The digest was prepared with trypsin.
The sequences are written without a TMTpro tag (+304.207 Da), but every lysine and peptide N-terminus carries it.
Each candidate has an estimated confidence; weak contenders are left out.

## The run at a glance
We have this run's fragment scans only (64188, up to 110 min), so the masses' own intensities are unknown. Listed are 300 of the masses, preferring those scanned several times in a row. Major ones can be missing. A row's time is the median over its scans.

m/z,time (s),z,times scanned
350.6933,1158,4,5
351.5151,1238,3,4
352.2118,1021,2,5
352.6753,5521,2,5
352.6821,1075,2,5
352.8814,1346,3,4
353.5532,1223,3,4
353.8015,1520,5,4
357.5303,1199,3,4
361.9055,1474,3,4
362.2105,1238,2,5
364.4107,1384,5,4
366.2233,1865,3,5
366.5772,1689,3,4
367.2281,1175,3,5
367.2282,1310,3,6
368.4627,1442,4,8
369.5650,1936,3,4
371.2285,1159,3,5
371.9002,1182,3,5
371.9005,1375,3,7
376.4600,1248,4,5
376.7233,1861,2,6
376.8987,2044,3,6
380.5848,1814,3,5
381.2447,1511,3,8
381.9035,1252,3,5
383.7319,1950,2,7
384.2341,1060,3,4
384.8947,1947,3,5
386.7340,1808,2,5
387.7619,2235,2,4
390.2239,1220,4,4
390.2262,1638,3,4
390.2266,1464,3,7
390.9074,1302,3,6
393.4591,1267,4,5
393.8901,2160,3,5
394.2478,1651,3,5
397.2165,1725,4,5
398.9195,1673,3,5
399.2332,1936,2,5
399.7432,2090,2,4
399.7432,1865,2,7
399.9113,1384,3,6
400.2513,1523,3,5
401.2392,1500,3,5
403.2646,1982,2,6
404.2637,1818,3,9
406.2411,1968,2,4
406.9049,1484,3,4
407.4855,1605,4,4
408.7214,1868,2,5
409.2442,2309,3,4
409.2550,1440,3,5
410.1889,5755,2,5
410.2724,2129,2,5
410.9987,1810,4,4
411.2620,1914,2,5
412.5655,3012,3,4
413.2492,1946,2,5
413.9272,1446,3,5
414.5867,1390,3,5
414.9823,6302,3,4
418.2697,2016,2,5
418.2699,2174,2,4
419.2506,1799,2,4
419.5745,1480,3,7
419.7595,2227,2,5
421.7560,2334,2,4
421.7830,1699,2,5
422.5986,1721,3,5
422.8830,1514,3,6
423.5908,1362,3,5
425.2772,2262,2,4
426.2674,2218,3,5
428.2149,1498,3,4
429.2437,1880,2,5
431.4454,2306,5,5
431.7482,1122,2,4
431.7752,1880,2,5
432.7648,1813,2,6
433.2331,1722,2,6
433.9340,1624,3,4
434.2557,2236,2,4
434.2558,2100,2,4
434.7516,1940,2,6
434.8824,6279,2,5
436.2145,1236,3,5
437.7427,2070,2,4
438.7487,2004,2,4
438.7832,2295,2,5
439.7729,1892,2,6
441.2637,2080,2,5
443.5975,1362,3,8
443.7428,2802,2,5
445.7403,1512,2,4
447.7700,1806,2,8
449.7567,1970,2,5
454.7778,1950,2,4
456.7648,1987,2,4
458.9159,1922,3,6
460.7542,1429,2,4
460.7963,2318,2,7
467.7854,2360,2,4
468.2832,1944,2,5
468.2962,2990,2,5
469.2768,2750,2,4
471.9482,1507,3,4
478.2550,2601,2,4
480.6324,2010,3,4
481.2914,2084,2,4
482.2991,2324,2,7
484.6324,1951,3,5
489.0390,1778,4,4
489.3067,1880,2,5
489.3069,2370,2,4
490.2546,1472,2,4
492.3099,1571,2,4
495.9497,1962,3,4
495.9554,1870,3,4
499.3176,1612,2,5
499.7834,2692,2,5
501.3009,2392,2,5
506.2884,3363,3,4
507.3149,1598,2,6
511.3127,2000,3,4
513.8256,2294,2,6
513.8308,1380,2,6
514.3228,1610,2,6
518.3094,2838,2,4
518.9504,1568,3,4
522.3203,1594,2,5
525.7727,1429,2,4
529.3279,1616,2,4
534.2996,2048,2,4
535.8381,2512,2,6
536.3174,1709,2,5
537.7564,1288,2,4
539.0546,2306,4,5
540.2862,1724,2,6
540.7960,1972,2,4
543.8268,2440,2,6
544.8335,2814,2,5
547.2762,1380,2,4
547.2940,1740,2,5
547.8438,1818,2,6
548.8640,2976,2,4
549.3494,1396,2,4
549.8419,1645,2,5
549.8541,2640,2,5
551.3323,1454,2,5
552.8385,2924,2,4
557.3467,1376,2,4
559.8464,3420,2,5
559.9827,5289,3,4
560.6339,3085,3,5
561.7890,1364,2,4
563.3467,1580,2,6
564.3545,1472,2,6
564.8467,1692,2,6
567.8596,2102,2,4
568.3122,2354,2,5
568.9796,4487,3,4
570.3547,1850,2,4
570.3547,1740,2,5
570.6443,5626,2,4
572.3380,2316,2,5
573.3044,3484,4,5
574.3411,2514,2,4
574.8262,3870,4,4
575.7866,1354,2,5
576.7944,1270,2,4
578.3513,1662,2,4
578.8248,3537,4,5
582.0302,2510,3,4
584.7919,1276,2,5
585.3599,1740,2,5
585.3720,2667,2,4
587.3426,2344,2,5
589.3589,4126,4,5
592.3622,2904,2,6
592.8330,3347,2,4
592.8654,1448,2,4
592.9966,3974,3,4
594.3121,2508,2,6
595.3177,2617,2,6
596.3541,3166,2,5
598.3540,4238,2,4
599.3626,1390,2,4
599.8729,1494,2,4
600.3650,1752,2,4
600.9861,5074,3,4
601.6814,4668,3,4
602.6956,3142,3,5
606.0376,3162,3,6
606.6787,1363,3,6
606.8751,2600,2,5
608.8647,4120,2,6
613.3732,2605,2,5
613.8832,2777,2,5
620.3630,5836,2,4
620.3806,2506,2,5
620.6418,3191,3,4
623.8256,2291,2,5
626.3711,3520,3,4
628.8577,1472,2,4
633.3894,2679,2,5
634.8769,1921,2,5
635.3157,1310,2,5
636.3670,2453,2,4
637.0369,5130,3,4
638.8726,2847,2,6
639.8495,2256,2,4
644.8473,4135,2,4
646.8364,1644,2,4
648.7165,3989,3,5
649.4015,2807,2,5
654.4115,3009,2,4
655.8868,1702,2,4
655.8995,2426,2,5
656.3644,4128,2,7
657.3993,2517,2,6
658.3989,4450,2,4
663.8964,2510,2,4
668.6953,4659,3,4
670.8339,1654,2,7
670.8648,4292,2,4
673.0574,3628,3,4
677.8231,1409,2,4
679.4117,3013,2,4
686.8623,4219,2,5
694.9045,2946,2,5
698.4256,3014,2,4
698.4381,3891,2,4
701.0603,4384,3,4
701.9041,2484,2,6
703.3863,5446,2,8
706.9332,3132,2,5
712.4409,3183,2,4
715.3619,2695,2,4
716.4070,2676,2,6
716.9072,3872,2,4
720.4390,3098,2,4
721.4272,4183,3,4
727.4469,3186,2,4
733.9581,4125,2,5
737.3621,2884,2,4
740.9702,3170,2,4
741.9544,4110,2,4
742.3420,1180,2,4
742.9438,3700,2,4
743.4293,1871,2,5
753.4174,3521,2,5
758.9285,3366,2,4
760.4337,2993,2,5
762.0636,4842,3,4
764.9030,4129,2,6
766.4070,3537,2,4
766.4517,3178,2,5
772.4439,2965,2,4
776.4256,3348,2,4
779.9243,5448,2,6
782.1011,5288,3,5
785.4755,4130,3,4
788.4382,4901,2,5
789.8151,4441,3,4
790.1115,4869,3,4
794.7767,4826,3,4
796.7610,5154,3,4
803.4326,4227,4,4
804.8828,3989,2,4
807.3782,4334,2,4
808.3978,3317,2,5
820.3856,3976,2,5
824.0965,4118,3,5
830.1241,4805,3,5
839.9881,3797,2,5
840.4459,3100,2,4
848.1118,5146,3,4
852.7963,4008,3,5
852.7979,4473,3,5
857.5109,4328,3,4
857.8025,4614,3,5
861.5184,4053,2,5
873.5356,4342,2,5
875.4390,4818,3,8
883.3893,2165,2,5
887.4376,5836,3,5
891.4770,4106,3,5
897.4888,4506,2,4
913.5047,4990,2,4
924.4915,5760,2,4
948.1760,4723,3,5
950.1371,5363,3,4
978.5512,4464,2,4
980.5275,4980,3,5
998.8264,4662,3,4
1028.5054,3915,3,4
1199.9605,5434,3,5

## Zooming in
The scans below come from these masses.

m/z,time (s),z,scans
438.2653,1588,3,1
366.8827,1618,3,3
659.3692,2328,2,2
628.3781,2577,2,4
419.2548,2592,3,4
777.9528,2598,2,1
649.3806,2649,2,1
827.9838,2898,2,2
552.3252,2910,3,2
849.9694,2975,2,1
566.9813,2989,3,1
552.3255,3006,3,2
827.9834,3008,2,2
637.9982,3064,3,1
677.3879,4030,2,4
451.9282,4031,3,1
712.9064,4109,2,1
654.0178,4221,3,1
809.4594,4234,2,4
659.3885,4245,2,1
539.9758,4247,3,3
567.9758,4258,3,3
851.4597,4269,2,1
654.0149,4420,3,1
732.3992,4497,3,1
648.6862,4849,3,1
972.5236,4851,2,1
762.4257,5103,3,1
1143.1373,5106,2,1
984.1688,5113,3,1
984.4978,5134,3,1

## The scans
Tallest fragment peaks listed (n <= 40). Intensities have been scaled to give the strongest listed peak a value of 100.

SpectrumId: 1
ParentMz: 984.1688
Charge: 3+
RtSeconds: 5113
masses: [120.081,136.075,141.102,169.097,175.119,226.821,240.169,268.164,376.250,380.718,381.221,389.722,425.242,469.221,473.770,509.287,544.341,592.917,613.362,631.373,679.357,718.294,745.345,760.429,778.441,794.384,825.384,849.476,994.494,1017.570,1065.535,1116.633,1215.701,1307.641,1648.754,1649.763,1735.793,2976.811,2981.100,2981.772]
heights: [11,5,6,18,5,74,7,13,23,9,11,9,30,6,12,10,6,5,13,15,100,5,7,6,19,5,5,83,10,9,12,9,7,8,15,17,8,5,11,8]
Best match: APASFAPAVVSPEDNGAASLDPLYMR, 99%
Peaks accounted for: immonium F at 120.08 | immonium Y at 136.08 | int PA-CO at 141.10 | int PA at 169.10 | y1+ at 175.12 | int PAV at 268.16 | b1+ at 376.25 | y3+ at 469.22 | b3+ at 544.34 | b4-H2O+ at 613.36 | b4+ at 631.37 | y5+ at 679.36 | b5-H2O+ at 760.43 | b5+ at 778.44 | y6+ at 794.38 | b6+ at 849.48 | y8+ at 994.49 | b8+ at 1017.57 | y9+ at 1065.54 | b9+ at 1116.63 | b10+ at 1215.70 | y12+ at 1307.64 | y15+ at 1648.75 | y15+ M+1 at 1649.76 | y16+ at 1735.79

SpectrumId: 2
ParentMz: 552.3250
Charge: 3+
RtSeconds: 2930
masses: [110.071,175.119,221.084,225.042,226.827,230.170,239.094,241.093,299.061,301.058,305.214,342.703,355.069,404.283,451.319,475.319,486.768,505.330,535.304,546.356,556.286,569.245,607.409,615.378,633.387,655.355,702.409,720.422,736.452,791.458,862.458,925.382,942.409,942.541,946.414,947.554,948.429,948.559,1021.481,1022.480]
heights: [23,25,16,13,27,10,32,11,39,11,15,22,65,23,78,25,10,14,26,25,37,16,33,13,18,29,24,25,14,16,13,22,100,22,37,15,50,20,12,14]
Best match: GLASSAQEGVK, 99%
Peaks accounted for: tag ion at 305.21 | y1+ at 451.32 | b2+ at 475.32 | b3+ at 546.36 | y3+ at 607.41 | b4-H2O+ at 615.38 | b4+ at 633.39 | b5-H2O+ at 702.41 | b5+ at 720.42 | y4+ at 736.45 | b6+ at 791.46

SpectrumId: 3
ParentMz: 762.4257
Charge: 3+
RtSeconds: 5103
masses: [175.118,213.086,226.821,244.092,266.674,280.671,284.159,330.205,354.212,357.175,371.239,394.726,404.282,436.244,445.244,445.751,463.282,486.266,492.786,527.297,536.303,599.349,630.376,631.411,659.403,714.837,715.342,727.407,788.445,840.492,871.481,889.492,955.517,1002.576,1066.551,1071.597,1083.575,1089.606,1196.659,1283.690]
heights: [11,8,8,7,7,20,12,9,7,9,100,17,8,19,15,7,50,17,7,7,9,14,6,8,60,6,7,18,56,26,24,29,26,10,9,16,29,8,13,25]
Best match: GTPVETLSLQDLQLDPVR, 99%
Peaks accounted for: y1+ at 175.12 | int DP at 213.09 | int QD at 244.09 | y3-NH3+ at 354.21 | int LQD at 357.18 | y3+ at 371.24 | b2+ at 463.28 | y4+ at 486.27 | y5+ at 599.35 | a4+ at 631.41 | b4+ at 659.40 | y6+ at 727.41 | b5+ at 788.45 | y7+ at 840.49 | b6-H2O+ at 871.48 | b6+ at 889.49 | y8+ at 955.52 | b7+ at 1002.58 | y9-NH3+ at 1066.55 | b8-H2O+ at 1071.60 | y9+ at 1083.58 | b8+ at 1089.61 | y10+ at 1196.66 | y11+ at 1283.69

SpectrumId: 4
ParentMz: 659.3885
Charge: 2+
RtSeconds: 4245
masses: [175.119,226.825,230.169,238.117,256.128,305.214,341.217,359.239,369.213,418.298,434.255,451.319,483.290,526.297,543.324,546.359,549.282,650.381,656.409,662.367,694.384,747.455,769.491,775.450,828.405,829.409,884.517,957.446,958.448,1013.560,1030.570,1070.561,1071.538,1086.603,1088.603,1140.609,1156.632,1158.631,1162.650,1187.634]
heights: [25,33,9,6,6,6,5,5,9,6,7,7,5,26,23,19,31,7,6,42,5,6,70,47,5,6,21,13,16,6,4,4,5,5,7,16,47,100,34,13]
Best match: EDLIPSALR, 99%
Peaks accounted for: y1+ at 175.12 | int PSA-H2O at 238.12 | int PSA at 256.13 | tag ion at 305.21 | y3+ at 359.24 | int IPSA at 369.21 | b1+ at 434.26 | y5-NH3+ at 526.30 | y5+ at 543.32 | b2+ at 549.28 | prec-H2O++ at 650.38 | y6+ at 656.41 | b3+ at 662.37 | a4+ at 747.46 | y7+ at 769.49 | b4+ at 775.45 | y8+ at 884.52 | b7+ at 1030.57

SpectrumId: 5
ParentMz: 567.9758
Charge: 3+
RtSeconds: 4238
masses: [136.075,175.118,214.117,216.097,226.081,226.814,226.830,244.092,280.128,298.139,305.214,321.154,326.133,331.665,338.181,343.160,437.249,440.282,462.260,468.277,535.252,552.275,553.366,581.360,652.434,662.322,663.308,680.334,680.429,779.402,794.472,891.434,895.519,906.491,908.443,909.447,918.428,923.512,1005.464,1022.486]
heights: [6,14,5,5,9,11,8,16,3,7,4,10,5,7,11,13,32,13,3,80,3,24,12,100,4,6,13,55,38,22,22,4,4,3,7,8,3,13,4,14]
Best match: YIVNEVQDVYR, 99%
Peaks accounted for: immonium Y at 136.08 | y1+ at 175.12 | int VN at 214.12 | int NE-CO at 216.10 | int NE-H2O at 226.08 | int NE at 244.09 | tag ion at 305.21 | y2-NH3+ at 321.15 | y5-H2O++ at 331.67 | y2+ at 338.18 | int VNE at 343.16 | y3+ at 437.25 | a1+ at 440.28 | b1+ at 468.28 | y4-NH3+ at 535.25 | y4+ at 552.28 | a2+ at 553.37 | b2+ at 581.36 | a3+ at 652.43 | y5-H2O+ at 662.32 | y5-NH3+ at 663.31 | y5+ at 680.33 | b3+ at 680.43 | y6+ at 779.40 | b4+ at 794.47 | a5+ at 895.52 | b5-NH3+ at 906.49 | y7+ at 908.44 | y7+ M+1 at 909.45 | b5+ at 923.51 | y8-NH3+ at 1005.46 | y8+ at 1022.49

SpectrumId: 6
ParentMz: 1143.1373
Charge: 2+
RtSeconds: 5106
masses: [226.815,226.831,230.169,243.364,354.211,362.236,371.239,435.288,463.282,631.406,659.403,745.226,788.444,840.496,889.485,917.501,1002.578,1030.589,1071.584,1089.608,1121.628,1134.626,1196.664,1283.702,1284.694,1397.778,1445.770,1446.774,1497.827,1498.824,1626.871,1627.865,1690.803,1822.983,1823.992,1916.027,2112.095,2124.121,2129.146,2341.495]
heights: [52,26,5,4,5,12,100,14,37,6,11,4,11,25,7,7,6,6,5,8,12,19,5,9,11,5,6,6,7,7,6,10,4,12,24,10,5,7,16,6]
The same neutral mass as scan 3, at another charge and at about the same time. The peaks in common include scan 3's b5+, b6+, b7+, b8+, y3+, y7+, y10+ and y11+.
Best match: GTPVETLSLQDLQLDPVR, 99%
Peaks accounted for: y3-NH3+ at 354.21 | b1+ at 362.24 | y3+ at 371.24 | a2+ at 435.29 | b2+ at 463.28 | a4+ at 631.41 | b4+ at 659.40 | b5+ at 788.44 | y7+ at 840.50 | b6+ at 889.49 | b7+ at 1002.58 | b8-H2O+ at 1071.58 | b8+ at 1089.61 | prec-NH3++ at 1134.63 | y10+ at 1196.66 | y11+ at 1283.70 | y11+ M+1 at 1284.69 | b11+ at 1445.77 | b11+ M+1 at 1446.77 | y13+ at 1497.83 | y13+ M+1 at 1498.82 | y14+ at 1626.87 | y14+ M+1 at 1627.87 | y16+ at 1822.98 | y16+ M+1 at 1823.99

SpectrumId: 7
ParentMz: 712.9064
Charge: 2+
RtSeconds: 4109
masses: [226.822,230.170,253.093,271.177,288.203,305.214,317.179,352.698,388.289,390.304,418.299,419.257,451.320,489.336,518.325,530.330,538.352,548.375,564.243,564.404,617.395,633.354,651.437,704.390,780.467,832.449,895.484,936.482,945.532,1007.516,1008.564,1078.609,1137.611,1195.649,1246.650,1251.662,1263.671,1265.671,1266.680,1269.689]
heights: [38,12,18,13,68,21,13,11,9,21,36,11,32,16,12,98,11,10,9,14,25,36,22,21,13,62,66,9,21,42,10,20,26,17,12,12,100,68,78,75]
Best match: IAQYDLELR, 99%
Peaks accounted for: y2-NH3+ at 271.18 | y2+ at 288.20 | tag ion at 305.21 | a1+ at 390.30 | b1+ at 418.30 | b2+ at 489.34 | y4+ at 530.33 | b3+ at 617.40 | prec-NH3++ at 704.39 | b5+ at 895.48 | y7+ at 936.48 | y8+ at 1007.52 | b6+ at 1008.56 | b7+ at 1137.61
Apparently also in the isolation window: NVDAQLLPSNESLK [z=3] - y1+ at 451.32 | b2+ at 518.33 | y2+ at 564.40 | b3+ at 633.35 | y3+ at 651.44 | b5+ at 832.45 | b6+ at 945.53 | y7+ at 1078.61

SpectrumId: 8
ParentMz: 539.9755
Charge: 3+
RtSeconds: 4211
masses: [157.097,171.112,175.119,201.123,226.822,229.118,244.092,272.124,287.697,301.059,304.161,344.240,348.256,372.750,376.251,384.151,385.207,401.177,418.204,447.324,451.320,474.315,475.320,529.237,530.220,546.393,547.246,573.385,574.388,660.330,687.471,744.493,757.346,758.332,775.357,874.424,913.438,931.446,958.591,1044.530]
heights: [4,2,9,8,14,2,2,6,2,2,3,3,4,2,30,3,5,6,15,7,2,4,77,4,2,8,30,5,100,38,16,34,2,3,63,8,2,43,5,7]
Best match: AVVLGVDIENER, 99%
Peaks accounted for: int GV at 157.10 | int LG at 171.11 | y1+ at 175.12 | int DI-CO at 201.12 | int DI at 229.12 | int EN at 244.09 | int GVD at 272.12 | y2+ at 304.16 | a1+ at 348.26 | b1+ at 376.25 | int LGVD at 385.21 | y3-NH3+ at 401.18 | y3+ at 418.20 | a2+ at 447.32 | b2+ at 475.32 | y4-H2O+ at 529.24 | y4-NH3+ at 530.22 | a3+ at 546.39 | y4+ at 547.25 | b3+ at 574.39 | y5+ at 660.33 | b4+ at 687.47 | b5+ at 744.49 | y6-H2O+ at 757.35 | y6-NH3+ at 758.33 | y6+ at 775.36 | y7+ at 874.42 | y8-H2O+ at 913.44 | y8+ at 931.45 | b7+ at 958.59 | y9+ at 1044.53

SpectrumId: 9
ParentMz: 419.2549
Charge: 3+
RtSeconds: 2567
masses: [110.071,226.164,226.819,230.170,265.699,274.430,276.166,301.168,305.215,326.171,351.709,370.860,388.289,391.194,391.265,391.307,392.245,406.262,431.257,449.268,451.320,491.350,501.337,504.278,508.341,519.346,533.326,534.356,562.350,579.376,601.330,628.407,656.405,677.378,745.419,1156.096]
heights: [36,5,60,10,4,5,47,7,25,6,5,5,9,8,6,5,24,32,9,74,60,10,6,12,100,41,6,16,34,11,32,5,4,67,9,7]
Best match: SGLDAGK, 98%
Peaks accounted for: y1++ at 226.16 | tag ion at 305.22 | b1+ at 392.25 | b2-H2O+ at 431.26 | b2+ at 449.27 | y1+ at 451.32 | y2+ at 508.34 | a3+ at 534.36 | b3+ at 562.35 | y3+ at 579.38 | b4+ at 677.38
Apparently also in the isolation window: TLHPLDTR [z=3] - y2+ at 276.17 | y3+ at 391.19 | y4+ at 504.28 | b2+ at 519.35 | y5+ at 601.33 | b3+ at 656.41

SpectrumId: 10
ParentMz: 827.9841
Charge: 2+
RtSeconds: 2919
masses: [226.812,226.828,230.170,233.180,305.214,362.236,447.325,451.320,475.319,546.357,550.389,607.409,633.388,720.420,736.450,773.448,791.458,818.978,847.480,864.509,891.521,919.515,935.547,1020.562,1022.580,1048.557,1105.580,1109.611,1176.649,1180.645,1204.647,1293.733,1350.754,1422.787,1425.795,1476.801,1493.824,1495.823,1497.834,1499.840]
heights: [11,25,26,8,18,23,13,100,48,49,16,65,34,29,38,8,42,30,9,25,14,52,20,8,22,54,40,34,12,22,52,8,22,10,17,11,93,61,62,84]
The same neutral mass as scan 2, in a different charge state and at about the same time. Shared peaks include scan 2's b2+, b3+, b4+, b5+, b6+, y1+, y3+ and y4+.
Best match: GLASSAQEGVK, 99%
Peaks accounted for: tag ion at 305.21 | b1+ at 362.24 | a2+ at 447.33 | y1+ at 451.32 | b2+ at 475.32 | b3+ at 546.36 | y2+ at 550.39 | y3+ at 607.41 | b4+ at 633.39 | b5+ at 720.42 | y4+ at 736.45 | b6-H2O+ at 773.45 | b6+ at 791.46 | prec-H2O++ at 818.98 | y5-NH3+ at 847.48 | y5+ at 864.51 | a7+ at 891.52 | b7+ at 919.52 | y6+ at 935.55 | a8+ at 1020.56 | y7+ at 1022.58 | b8+ at 1048.56 | b9+ at 1105.58 | y8+ at 1109.61 | a10+ at 1176.65 | y9+ at 1180.65 | b10+ at 1204.65 | y10+ at 1293.73

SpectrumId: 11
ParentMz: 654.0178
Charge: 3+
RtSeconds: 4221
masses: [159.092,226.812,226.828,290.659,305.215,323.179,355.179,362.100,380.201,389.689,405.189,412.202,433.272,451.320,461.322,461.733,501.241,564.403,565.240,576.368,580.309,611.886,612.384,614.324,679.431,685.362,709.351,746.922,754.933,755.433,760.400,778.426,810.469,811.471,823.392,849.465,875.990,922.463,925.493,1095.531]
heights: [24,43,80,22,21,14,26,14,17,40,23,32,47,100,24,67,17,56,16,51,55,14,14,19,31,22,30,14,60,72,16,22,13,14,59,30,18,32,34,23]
Best match: GAM[Oxidation]ENVIDMDLK, 99%
Peaks accounted for: tag ion at 305.22 | int DMD at 362.10 | b2+ at 433.27 | y1+ at 451.32 | y2+ at 564.40 | b3+ at 580.31 | y3+ at 679.43 | b4+ at 709.35 | y4+ at 810.47 | b5+ at 823.39 | b6+ at 922.46 | y5+ at 925.49

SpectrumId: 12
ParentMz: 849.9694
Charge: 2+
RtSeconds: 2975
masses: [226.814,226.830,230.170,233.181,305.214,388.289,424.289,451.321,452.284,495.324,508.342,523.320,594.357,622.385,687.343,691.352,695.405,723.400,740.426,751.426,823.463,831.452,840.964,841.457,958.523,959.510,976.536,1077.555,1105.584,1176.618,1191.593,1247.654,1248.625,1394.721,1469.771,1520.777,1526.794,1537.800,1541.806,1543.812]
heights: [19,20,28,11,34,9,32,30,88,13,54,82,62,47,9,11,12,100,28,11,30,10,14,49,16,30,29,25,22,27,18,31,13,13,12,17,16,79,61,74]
Best match: FAAEQPENGK, 99%
Peaks accounted for: tag ion at 305.21 | a1+ at 424.29 | y1+ at 451.32 | b1+ at 452.28 | a2+ at 495.32 | y2+ at 508.34 | b2+ at 523.32 | b3+ at 594.36 | y3+ at 622.39 | a4+ at 695.41 | b4+ at 723.40 | y4+ at 751.43 | y5-NH3+ at 831.45 | prec-H2O++ at 840.96 | prec-NH3++ at 841.46 | y6-H2O+ at 958.52 | y6-NH3+ at 959.51 | y6+ at 976.54 | b7+ at 1077.56 | y7+ at 1105.58 | y8+ at 1176.62 | b8+ at 1191.59 | y9+ at 1247.65 | b9+ at 1248.63

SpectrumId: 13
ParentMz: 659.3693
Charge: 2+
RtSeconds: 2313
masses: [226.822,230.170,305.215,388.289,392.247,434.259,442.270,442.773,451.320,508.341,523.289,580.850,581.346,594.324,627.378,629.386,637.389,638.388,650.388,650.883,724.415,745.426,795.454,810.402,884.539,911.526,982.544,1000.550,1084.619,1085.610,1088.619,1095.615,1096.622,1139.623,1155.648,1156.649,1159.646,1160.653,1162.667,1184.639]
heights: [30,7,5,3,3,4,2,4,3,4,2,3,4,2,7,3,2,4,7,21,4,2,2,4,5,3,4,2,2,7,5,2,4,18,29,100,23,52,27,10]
Best match: SMASEGK, 85%
Peaks accounted for: tag ion at 305.22 | b1+ at 392.25 | y1+ at 451.32 | y2+ at 508.34 | b2+ at 523.29 | b3+ at 594.32 | y3+ at 637.39 | y4+ at 724.42 | y5+ at 795.45 | b5+ at 810.40

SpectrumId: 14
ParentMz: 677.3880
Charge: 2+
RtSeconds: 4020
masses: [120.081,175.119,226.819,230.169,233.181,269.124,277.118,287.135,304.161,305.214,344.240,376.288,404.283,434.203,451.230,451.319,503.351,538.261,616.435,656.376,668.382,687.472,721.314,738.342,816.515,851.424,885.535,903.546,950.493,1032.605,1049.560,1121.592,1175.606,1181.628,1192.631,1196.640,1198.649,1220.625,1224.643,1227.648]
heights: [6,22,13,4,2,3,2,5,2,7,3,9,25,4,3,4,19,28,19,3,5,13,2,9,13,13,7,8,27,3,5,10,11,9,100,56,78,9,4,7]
Best match: VVIAESFER, 99%
Peaks accounted for: immonium F at 120.08 | y1+ at 175.12 | int FE at 277.12 | y2-NH3+ at 287.14 | y2+ at 304.16 | tag ion at 305.21 | a1+ at 376.29 | b1+ at 404.28 | y3-NH3+ at 434.20 | y3+ at 451.23 | b2+ at 503.35 | y4+ at 538.26 | b3+ at 616.44 | prec-H2O++ at 668.38 | b4+ at 687.47 | y6-NH3+ at 721.31 | y6+ at 738.34 | b5+ at 816.52 | y7+ at 851.42 | b6-H2O+ at 885.54 | b6+ at 903.55 | y8+ at 950.49 | b7-H2O+ at 1032.61

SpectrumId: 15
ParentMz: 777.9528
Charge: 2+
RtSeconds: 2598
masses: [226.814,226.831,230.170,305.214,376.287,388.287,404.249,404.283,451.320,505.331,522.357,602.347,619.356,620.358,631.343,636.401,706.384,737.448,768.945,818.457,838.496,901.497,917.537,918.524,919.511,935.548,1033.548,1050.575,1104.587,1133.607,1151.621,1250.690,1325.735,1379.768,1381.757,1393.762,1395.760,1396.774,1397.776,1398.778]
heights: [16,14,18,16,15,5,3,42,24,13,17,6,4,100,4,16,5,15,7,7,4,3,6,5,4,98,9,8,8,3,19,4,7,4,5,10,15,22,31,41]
Best match: VTDPTTNAK, 99%
Peaks accounted for: tag ion at 305.21 | a1+ at 376.29 | b1+ at 404.28 | y1+ at 451.32 | b2+ at 505.33 | y2+ at 522.36 | b3-H2O+ at 602.35 | b3+ at 620.36 | y3+ at 636.40 | y4+ at 737.45 | prec-H2O++ at 768.95 | b5+ at 818.46 | y5+ at 838.50 | b6-H2O+ at 901.50 | y6-H2O+ at 917.54 | y6-NH3+ at 918.52 | b6+ at 919.51 | y6+ at 935.55 | b7+ at 1033.55 | y7+ at 1050.58 | b8+ at 1104.59 | y8-H2O+ at 1133.61 | y8+ at 1151.62

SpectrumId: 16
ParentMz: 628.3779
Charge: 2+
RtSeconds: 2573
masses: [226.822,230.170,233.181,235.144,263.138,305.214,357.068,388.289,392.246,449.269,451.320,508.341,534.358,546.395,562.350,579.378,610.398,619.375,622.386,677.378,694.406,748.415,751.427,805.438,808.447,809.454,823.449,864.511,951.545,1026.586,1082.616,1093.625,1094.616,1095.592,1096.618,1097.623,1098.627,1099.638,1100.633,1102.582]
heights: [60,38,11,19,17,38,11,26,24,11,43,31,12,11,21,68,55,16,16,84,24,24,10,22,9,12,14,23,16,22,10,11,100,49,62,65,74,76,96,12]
The same neutral mass as scan 9, in a different charge state and at about the same time. Recurring here: scan 9's b1+, b2+, b3+, b4+, y1+, y2+ and y3+.
Best match: SGLDAGK, 99%
Peaks accounted for: tag ion at 305.21 | b1+ at 392.25 | b2+ at 449.27 | y1+ at 451.32 | y2+ at 508.34 | a3+ at 534.36 | b3+ at 562.35 | y3+ at 579.38 | prec-H2O++ at 619.38 | b4+ at 677.38 | y4+ at 694.41 | b5+ at 748.42 | b6+ at 805.44 | y6+ at 864.51

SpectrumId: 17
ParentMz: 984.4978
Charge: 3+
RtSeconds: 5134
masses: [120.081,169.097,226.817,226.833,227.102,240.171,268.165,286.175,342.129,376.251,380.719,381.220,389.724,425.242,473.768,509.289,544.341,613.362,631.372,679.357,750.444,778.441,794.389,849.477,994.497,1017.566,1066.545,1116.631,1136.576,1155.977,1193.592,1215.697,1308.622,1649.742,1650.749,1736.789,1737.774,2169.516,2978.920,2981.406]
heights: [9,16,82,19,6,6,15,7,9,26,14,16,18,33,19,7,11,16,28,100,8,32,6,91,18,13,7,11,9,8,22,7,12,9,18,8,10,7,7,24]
Relative to scan 1, the neutral mass is about 0.99 Da heavier. Recurring here: that scan's b5+, b6+, b8+, b9+, b10+, y5+, y6+ and y8+. Shifted by that mass: that scan's y12+ to 1308.62, y15+ to 1649.74, y16+ to 1736.79.
Best match: APASFAPAVVSPEDN[Deamidated]GAASLDPLYMR, 99%
Peaks accounted for: immonium F at 120.08 | int PA at 169.10 | int PE at 227.10 | int PAV at 268.17 | int VVS at 286.18 | int PED at 342.13 | b1+ at 376.25 | b3+ at 544.34 | b4-H2O+ at 613.36 | b4+ at 631.37 | y5+ at 679.36 | a5+ at 750.44 | b5+ at 778.44 | y6+ at 794.39 | b6+ at 849.48 | y8+ at 994.50 | b8+ at 1017.57 | b9+ at 1116.63 | y10+ at 1136.58 | y11+ at 1193.59 | b10+ at 1215.70 | y12+ at 1308.62 | y15+ at 1649.74 | y16+ at 1736.79

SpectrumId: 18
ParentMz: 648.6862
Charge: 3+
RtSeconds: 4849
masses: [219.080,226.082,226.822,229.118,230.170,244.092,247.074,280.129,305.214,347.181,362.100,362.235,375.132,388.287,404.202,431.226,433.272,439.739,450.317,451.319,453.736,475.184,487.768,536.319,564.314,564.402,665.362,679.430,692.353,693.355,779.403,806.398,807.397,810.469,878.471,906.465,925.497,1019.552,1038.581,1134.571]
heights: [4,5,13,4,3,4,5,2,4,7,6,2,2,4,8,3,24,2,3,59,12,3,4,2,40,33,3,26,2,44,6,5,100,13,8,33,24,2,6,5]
Relative to scan 11, this peptide measures about 15.99 Da lighter. Recurring here: that scan's b2+, y1+, y2+, y3+, y4+ and y5+. Moved by the same mass: scan 11's b3+ to 564.31, b4+ to 693.36, b5+ to 807.40, b6+ to 906.47.
Best match: GAMENVIDMDLK, 99%
Peaks accounted for: int DM-CO at 219.08 | int EN-H2O at 226.08 | int ID at 229.12 | int EN at 244.09 | int DM at 247.07 | tag ion at 305.21 | int DMD at 362.10 | b1+ at 362.24 | int MEN at 375.13 | b2+ at 433.27 | y1+ at 451.32 | int IDMD at 475.18 | a3+ at 536.32 | b3+ at 564.31 | y2+ at 564.40 | a4+ at 665.36 | y3+ at 679.43 | b4+ at 693.36 | a5+ at 779.40 | b5+ at 807.40 | y4+ at 810.47 | a6+ at 878.47 | b6+ at 906.47 | y5+ at 925.50 | b7+ at 1019.55 | y6+ at 1038.58 | b8+ at 1134.57

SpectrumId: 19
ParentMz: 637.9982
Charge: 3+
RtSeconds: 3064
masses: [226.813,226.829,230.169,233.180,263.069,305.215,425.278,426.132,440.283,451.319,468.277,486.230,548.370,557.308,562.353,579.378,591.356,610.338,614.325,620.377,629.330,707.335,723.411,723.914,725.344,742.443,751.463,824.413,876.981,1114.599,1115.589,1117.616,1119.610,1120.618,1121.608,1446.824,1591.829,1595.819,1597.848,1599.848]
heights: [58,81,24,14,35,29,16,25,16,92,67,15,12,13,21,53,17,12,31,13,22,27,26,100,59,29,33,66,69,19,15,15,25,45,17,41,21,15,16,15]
Best match: SMDSVM[Oxidation]AQYQK, 99%
Peaks accounted for: tag ion at 305.22 | y1+ at 451.32 | y2-NH3+ at 562.35 | y2+ at 579.38 | y8-NH3++ at 629.33 | b4-H2O+ at 707.34 | b4+ at 725.34 | y3+ at 742.44 | b5+ at 824.41

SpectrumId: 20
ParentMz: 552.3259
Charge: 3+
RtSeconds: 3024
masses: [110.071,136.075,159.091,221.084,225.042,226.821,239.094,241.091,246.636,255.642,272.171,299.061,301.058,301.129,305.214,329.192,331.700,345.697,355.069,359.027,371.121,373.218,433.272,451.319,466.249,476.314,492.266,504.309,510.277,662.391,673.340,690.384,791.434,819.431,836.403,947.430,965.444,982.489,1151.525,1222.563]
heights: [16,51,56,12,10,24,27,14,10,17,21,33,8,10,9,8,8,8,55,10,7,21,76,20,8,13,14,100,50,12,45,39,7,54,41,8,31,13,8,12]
Best match: QLSQEGGSLK, 60%
Peaks accounted for: tag ion at 305.21 | b1+ at 433.27 | y1+ at 451.32

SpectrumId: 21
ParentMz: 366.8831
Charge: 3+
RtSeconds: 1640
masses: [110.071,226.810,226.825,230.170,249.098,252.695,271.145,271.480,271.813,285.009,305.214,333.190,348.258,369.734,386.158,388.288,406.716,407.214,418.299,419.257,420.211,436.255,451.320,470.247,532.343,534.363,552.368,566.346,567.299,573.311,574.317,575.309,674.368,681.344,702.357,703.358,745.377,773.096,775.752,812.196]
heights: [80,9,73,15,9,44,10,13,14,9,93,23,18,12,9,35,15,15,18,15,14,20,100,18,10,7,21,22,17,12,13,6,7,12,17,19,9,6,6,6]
Best match: INPHSAR, 95%
Peaks accounted for: immonium H at 110.07 | tag ion at 305.21 | y3+ at 333.19 | b1+ at 418.30 | y4+ at 470.25 | b2+ at 532.34 | y5+ at 567.30 | y6+ at 681.34

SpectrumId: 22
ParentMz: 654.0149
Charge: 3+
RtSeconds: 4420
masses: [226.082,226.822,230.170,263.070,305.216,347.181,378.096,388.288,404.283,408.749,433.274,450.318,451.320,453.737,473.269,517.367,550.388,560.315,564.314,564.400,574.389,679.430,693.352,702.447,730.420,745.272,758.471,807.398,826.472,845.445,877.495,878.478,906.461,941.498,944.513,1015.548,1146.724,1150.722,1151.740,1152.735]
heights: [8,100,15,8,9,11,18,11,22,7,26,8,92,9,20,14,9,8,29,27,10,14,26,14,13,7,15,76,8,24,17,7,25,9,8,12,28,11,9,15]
Same precursor as scan 11, but 3 min later. A modification may sit on another residue here, which would move the fragments between the two sites. Recurring here: scan 11's b2+, y1+, y2+ and y3+.
Best match: GAMENVIDM[Oxidation]DLK, 99%
Peaks accounted for: int DM[Oxidation] at 263.07 | tag ion at 305.22 | int DM[Oxidation]D at 378.10 | b2+ at 433.27 | y1+ at 451.32 | b3+ at 564.31 | y2+ at 564.40 | y3+ at 679.43 | b4+ at 693.35 | b5+ at 807.40 | y4+ at 826.47 | y5-CH4SO+ at 877.50 | a6+ at 878.48 | b6+ at 906.46 | y5+ at 941.50
Apparently also in the isolation window: VIGQNEAVDAVSNAIR [z=3] - b2+ at 517.37 | y5+ at 560.32 | b3+ at 574.39 | b4+ at 702.45 | y7+ at 730.42 | y8+ at 845.45 | y9+ at 944.51 | y10+ at 1015.55

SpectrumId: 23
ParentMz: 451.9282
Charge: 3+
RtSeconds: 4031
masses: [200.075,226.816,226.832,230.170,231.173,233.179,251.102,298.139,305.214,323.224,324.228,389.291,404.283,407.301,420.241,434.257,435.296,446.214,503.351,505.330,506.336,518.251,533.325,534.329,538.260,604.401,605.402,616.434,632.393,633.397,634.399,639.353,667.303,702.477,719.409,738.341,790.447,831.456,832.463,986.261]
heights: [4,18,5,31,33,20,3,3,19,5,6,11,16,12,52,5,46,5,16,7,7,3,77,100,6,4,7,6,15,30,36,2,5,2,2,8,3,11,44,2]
Same neutral mass as scan 14, in a different charge state and at about the same time. Recurring here: scan 14's b1+, b2+, b3+, y4+ and y6+.
Best match: VVIAESFER, 90%
Peaks accounted for: tag ion at 305.21 | b1+ at 404.28 | b2+ at 503.35 | y4+ at 538.26 | b3+ at 616.43 | y5+ at 667.30 | y6+ at 738.34

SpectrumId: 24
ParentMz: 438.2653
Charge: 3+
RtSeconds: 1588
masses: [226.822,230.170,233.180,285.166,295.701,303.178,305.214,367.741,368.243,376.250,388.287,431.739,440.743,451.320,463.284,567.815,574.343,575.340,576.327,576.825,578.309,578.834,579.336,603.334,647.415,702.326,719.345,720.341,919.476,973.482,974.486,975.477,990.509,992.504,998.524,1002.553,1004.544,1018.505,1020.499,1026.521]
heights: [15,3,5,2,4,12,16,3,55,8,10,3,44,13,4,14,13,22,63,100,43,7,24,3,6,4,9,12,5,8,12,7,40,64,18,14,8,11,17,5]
Best match: ASDAGRK, 90%
Peaks accounted for: y2-NH3++ at 295.70 | tag ion at 305.21 | y4++ at 368.24 | b1+ at 376.25 | b6++ at 431.74 | y1+ at 451.32 | b2+ at 463.28 | b3+ at 578.31 | y3-NH3+ at 647.42

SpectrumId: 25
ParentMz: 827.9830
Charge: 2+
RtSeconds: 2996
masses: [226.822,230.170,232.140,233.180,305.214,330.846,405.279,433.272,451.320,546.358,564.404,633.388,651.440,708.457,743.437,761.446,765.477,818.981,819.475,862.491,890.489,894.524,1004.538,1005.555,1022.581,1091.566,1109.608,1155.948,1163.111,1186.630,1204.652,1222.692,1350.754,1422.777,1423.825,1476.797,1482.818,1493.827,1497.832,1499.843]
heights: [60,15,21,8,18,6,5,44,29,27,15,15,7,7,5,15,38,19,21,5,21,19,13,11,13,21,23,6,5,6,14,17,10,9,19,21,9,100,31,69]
Best match: QLSQEGGSLK, 99%
Peaks accounted for: tag ion at 305.21 | a1+ at 405.28 | b1+ at 433.27 | y1+ at 451.32 | b2+ at 546.36 | y2+ at 564.40 | b3+ at 633.39 | y3+ at 651.44 | y4+ at 708.46 | b4-H2O+ at 743.44 | b4+ at 761.45 | y5+ at 765.48 | prec-H2O++ at 818.98 | prec-NH3++ at 819.48 | a5+ at 862.49 | b5+ at 890.49 | y6+ at 894.52 | b7+ at 1004.54 | y7-NH3+ at 1005.56 | y7+ at 1022.58 | b8+ at 1091.57 | y8+ at 1109.61 | b9-H2O+ at 1186.63 | b9+ at 1204.65 | y9+ at 1222.69

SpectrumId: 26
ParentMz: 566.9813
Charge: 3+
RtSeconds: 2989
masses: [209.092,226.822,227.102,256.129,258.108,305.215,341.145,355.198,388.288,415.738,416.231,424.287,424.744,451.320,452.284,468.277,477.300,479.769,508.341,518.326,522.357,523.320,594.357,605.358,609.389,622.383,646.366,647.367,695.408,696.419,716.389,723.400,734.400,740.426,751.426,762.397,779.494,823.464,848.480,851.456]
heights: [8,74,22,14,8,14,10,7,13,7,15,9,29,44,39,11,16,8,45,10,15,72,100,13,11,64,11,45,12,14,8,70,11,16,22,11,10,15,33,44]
The same neutral mass as scan 12, in a different charge state and at about the same time. Shared peaks include scan 12's b1+, b2+, b3+, b4+, y1+, y2+, y3+ and y4+.
Best match: FAAEQPENGK, 99%
Peaks accounted for: int PE-H2O at 209.09 | int PE at 227.10 | int EQ at 258.11 | tag ion at 305.22 | int PEN at 341.15 | y5-H2O++ at 415.74 | y5-NH3++ at 416.23 | a1+ at 424.29 | y5++ at 424.74 | y1+ at 451.32 | b1+ at 452.28 | y6-H2O++ at 479.77 | y2+ at 508.34 | b2+ at 523.32 | b3+ at 594.36 | y3-NH3+ at 605.36 | y3+ at 622.38 | a4+ at 695.41 | b4+ at 723.40 | y4-NH3+ at 734.40 | y4+ at 751.43 | a5+ at 823.46 | y5+ at 848.48 | b5+ at 851.46

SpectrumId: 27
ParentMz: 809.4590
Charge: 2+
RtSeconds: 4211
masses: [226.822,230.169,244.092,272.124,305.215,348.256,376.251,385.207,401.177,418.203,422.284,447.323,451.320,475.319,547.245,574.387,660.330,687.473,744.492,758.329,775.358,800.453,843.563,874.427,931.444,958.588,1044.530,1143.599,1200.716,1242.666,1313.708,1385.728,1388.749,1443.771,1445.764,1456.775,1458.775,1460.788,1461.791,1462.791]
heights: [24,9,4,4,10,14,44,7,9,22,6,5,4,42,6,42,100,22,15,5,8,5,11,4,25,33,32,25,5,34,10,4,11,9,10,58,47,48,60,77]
Same neutral mass as scan 8, at another charge and at about the same time. Recurring here: scan 8's b7+, y3+, y4+, y5+, y6+, y7+, y8+ and y9+.
Best match: AVVLGVDIENER, 99%
Peaks accounted for: int EN at 244.09 | int GVD at 272.12 | tag ion at 305.22 | a1+ at 348.26 | b1+ at 376.25 | int LGVD at 385.21 | y3-NH3+ at 401.18 | y3+ at 418.20 | a2+ at 447.32 | b2+ at 475.32 | y4+ at 547.25 | b3+ at 574.39 | y5+ at 660.33 | b4+ at 687.47 | b5+ at 744.49 | y6-NH3+ at 758.33 | y6+ at 775.36 | prec-H2O++ at 800.45 | b6+ at 843.56 | y7+ at 874.43 | y8+ at 931.44 | b7+ at 958.59 | y9+ at 1044.53 | y10+ at 1143.60 | b9+ at 1200.72 | y11+ at 1242.67

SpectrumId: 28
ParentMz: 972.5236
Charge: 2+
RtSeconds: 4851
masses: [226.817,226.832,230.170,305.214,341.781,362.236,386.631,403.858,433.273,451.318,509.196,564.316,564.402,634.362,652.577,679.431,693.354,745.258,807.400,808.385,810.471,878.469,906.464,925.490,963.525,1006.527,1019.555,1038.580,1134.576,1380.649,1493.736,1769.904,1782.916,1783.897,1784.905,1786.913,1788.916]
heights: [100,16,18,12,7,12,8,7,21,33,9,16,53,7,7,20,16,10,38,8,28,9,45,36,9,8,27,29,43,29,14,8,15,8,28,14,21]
Same neutral mass as scan 18, in a different charge state and at about the same time. The peaks in common include scan 18's b7+, b8+, y1+, y2+, y3+, y4+, y5+ and y6+.
Best match: GAMENVIDMDLK, 99%
Peaks accounted for: tag ion at 305.21 | b1+ at 362.24 | b2+ at 433.27 | y1+ at 451.32 | b3+ at 564.32 | y2+ at 564.40 | y3+ at 679.43 | b4+ at 693.35 | b5+ at 807.40 | y4+ at 810.47 | a6+ at 878.47 | b6+ at 906.46 | y5+ at 925.49 | prec-H2O++ at 963.53 | b7+ at 1019.56 | y6+ at 1038.58 | b8+ at 1134.58 | b10+ at 1380.65 | b11+ at 1493.74

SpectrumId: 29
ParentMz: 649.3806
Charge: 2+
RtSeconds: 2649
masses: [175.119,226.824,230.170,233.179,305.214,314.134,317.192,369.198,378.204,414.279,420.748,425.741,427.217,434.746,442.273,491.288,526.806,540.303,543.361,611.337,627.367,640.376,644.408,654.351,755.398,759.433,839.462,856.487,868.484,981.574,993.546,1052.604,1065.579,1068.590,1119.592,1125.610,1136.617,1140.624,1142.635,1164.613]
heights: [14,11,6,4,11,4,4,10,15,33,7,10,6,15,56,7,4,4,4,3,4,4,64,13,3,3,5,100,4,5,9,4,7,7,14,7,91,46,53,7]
Best match: HPDTLLAAR, 99%
Peaks accounted for: y1+ at 175.12 | tag ion at 305.21 | int PDT at 314.13 | y3+ at 317.19 | b4-H2O++ at 369.20 | b4++ at 378.20 | a1+ at 414.28 | b5-H2O++ at 425.74 | int PDTL at 427.22 | b5++ at 434.75 | b1+ at 442.27 | b6++ at 491.29 | b7++ at 526.81 | int PDTLL at 540.30 | y5+ at 543.36 | int PDTLLA at 611.34 | prec-H2O++ at 640.38 | y6+ at 644.41 | b3+ at 654.35 | b4+ at 755.40 | y7+ at 759.43 | y8-NH3+ at 839.46 | y8+ at 856.49 | b5+ at 868.48 | b6+ at 981.57 | b7+ at 1052.60

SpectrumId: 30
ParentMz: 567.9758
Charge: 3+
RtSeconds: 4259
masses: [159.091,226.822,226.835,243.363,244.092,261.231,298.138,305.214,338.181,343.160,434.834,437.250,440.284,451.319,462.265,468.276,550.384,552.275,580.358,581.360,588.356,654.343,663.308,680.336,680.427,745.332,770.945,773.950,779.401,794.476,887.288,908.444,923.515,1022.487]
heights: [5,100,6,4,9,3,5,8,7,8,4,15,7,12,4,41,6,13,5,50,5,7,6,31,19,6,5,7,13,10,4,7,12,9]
Same precursor as scan 5 and at about the same time. Recurring here: scan 5's b5+, y2+, y3+, y4+, y5+, y6+, y7+ and y8+.
Best match: YIVNEVQDVYR, 99%
Peaks accounted for: int NE at 244.09 | tag ion at 305.21 | y2+ at 338.18 | int VNE at 343.16 | y3+ at 437.25 | a1+ at 440.28 | b1+ at 468.28 | y4+ at 552.28 | b2+ at 581.36 | y5-NH3+ at 663.31 | y5+ at 680.34 | b3+ at 680.43 | y6+ at 779.40 | b4+ at 794.48 | y7+ at 908.44 | b5+ at 923.52 | y8+ at 1022.49

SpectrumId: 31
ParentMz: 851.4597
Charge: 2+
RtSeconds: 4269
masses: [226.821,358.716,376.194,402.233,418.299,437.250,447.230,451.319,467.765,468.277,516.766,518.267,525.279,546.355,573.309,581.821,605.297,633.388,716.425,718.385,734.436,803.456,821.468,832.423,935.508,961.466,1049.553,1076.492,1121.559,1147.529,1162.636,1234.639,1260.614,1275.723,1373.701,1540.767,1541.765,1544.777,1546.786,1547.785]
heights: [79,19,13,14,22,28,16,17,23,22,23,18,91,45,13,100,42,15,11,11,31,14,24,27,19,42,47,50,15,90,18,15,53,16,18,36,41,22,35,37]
Best match: YIVNEVQDVYR, 90%
Peaks accounted for: y3+ at 437.25 | b1+ at 468.28 | y9+ at 1121.56 | y10+ at 1234.64

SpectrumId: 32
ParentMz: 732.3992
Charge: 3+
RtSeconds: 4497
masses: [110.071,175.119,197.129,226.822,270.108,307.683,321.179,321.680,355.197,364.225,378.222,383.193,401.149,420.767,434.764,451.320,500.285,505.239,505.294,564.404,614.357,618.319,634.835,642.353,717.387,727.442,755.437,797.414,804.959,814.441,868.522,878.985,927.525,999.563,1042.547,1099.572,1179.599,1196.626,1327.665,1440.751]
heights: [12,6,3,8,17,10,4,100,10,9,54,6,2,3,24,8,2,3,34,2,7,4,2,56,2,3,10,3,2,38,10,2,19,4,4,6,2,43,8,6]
Best match: AEHILMPGDIPVIQSDR, 99%
Peaks accounted for: immonium H at 110.07 | y1+ at 175.12 | int PV at 197.13 | int PGD at 270.11 | b3++ at 321.68 | b4++ at 378.22 | int PGDI at 383.19 | int MPGD at 401.15 | b5++ at 434.76 | b6++ at 500.29 | y4+ at 505.24 | b2+ at 505.29 | a3+ at 614.36 | y5+ at 618.32 | b9++ at 634.84 | b3+ at 642.35 | y6+ at 717.39 | a4+ at 727.44 | b4+ at 755.44 | y7-NH3+ at 797.41 | y7+ at 814.44 | b5+ at 868.52 | y8+ at 927.53 | b6+ at 999.56 | y9+ at 1042.55 | y10+ at 1099.57 | y11-NH3+ at 1179.60 | y11+ at 1196.63 | y12+ at 1327.67 | y13+ at 1440.75

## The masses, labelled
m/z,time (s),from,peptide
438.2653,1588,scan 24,ASDAGRK
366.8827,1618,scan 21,INPHSAR
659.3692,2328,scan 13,SMASEGK
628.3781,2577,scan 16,SGLDAGK
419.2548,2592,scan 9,SGLDAGK
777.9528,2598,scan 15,VTDPTTNAK
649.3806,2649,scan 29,HPDTLLAAR
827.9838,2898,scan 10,GLASSAQEGVK
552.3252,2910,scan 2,GLASSAQEGVK
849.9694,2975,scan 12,FAAEQPENGK
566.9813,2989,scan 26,FAAEQPENGK
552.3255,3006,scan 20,QLSQEGGSLK (uncertain)
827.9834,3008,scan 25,QLSQEGGSLK
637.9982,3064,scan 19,SMDSVM[Oxidation]AQYQK
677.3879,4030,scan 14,VVIAESFER
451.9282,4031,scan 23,VVIAESFER
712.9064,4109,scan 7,IAQYDLELR
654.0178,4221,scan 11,GAM[Oxidation]ENVIDMDLK
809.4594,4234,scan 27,AVVLGVDIENER
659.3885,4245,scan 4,EDLIPSALR
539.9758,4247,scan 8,AVVLGVDIENER
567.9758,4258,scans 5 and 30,YIVNEVQDVYR
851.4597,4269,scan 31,YIVNEVQDVYR
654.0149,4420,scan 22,GAMENVIDM[Oxidation]DLK
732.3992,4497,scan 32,AEHILMPGDIPVIQSDR
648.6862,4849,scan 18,GAMENVIDMDLK
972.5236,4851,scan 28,GAMENVIDMDLK
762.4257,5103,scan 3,GTPVETLSLQDLQLDPVR
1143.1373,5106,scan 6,GTPVETLSLQDLQLDPVR
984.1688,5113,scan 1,APASFAPAVVSPEDNGAASLDPLYMR
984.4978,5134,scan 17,APASFAPAVVSPEDN[Deamidated]GAASLDPLYMR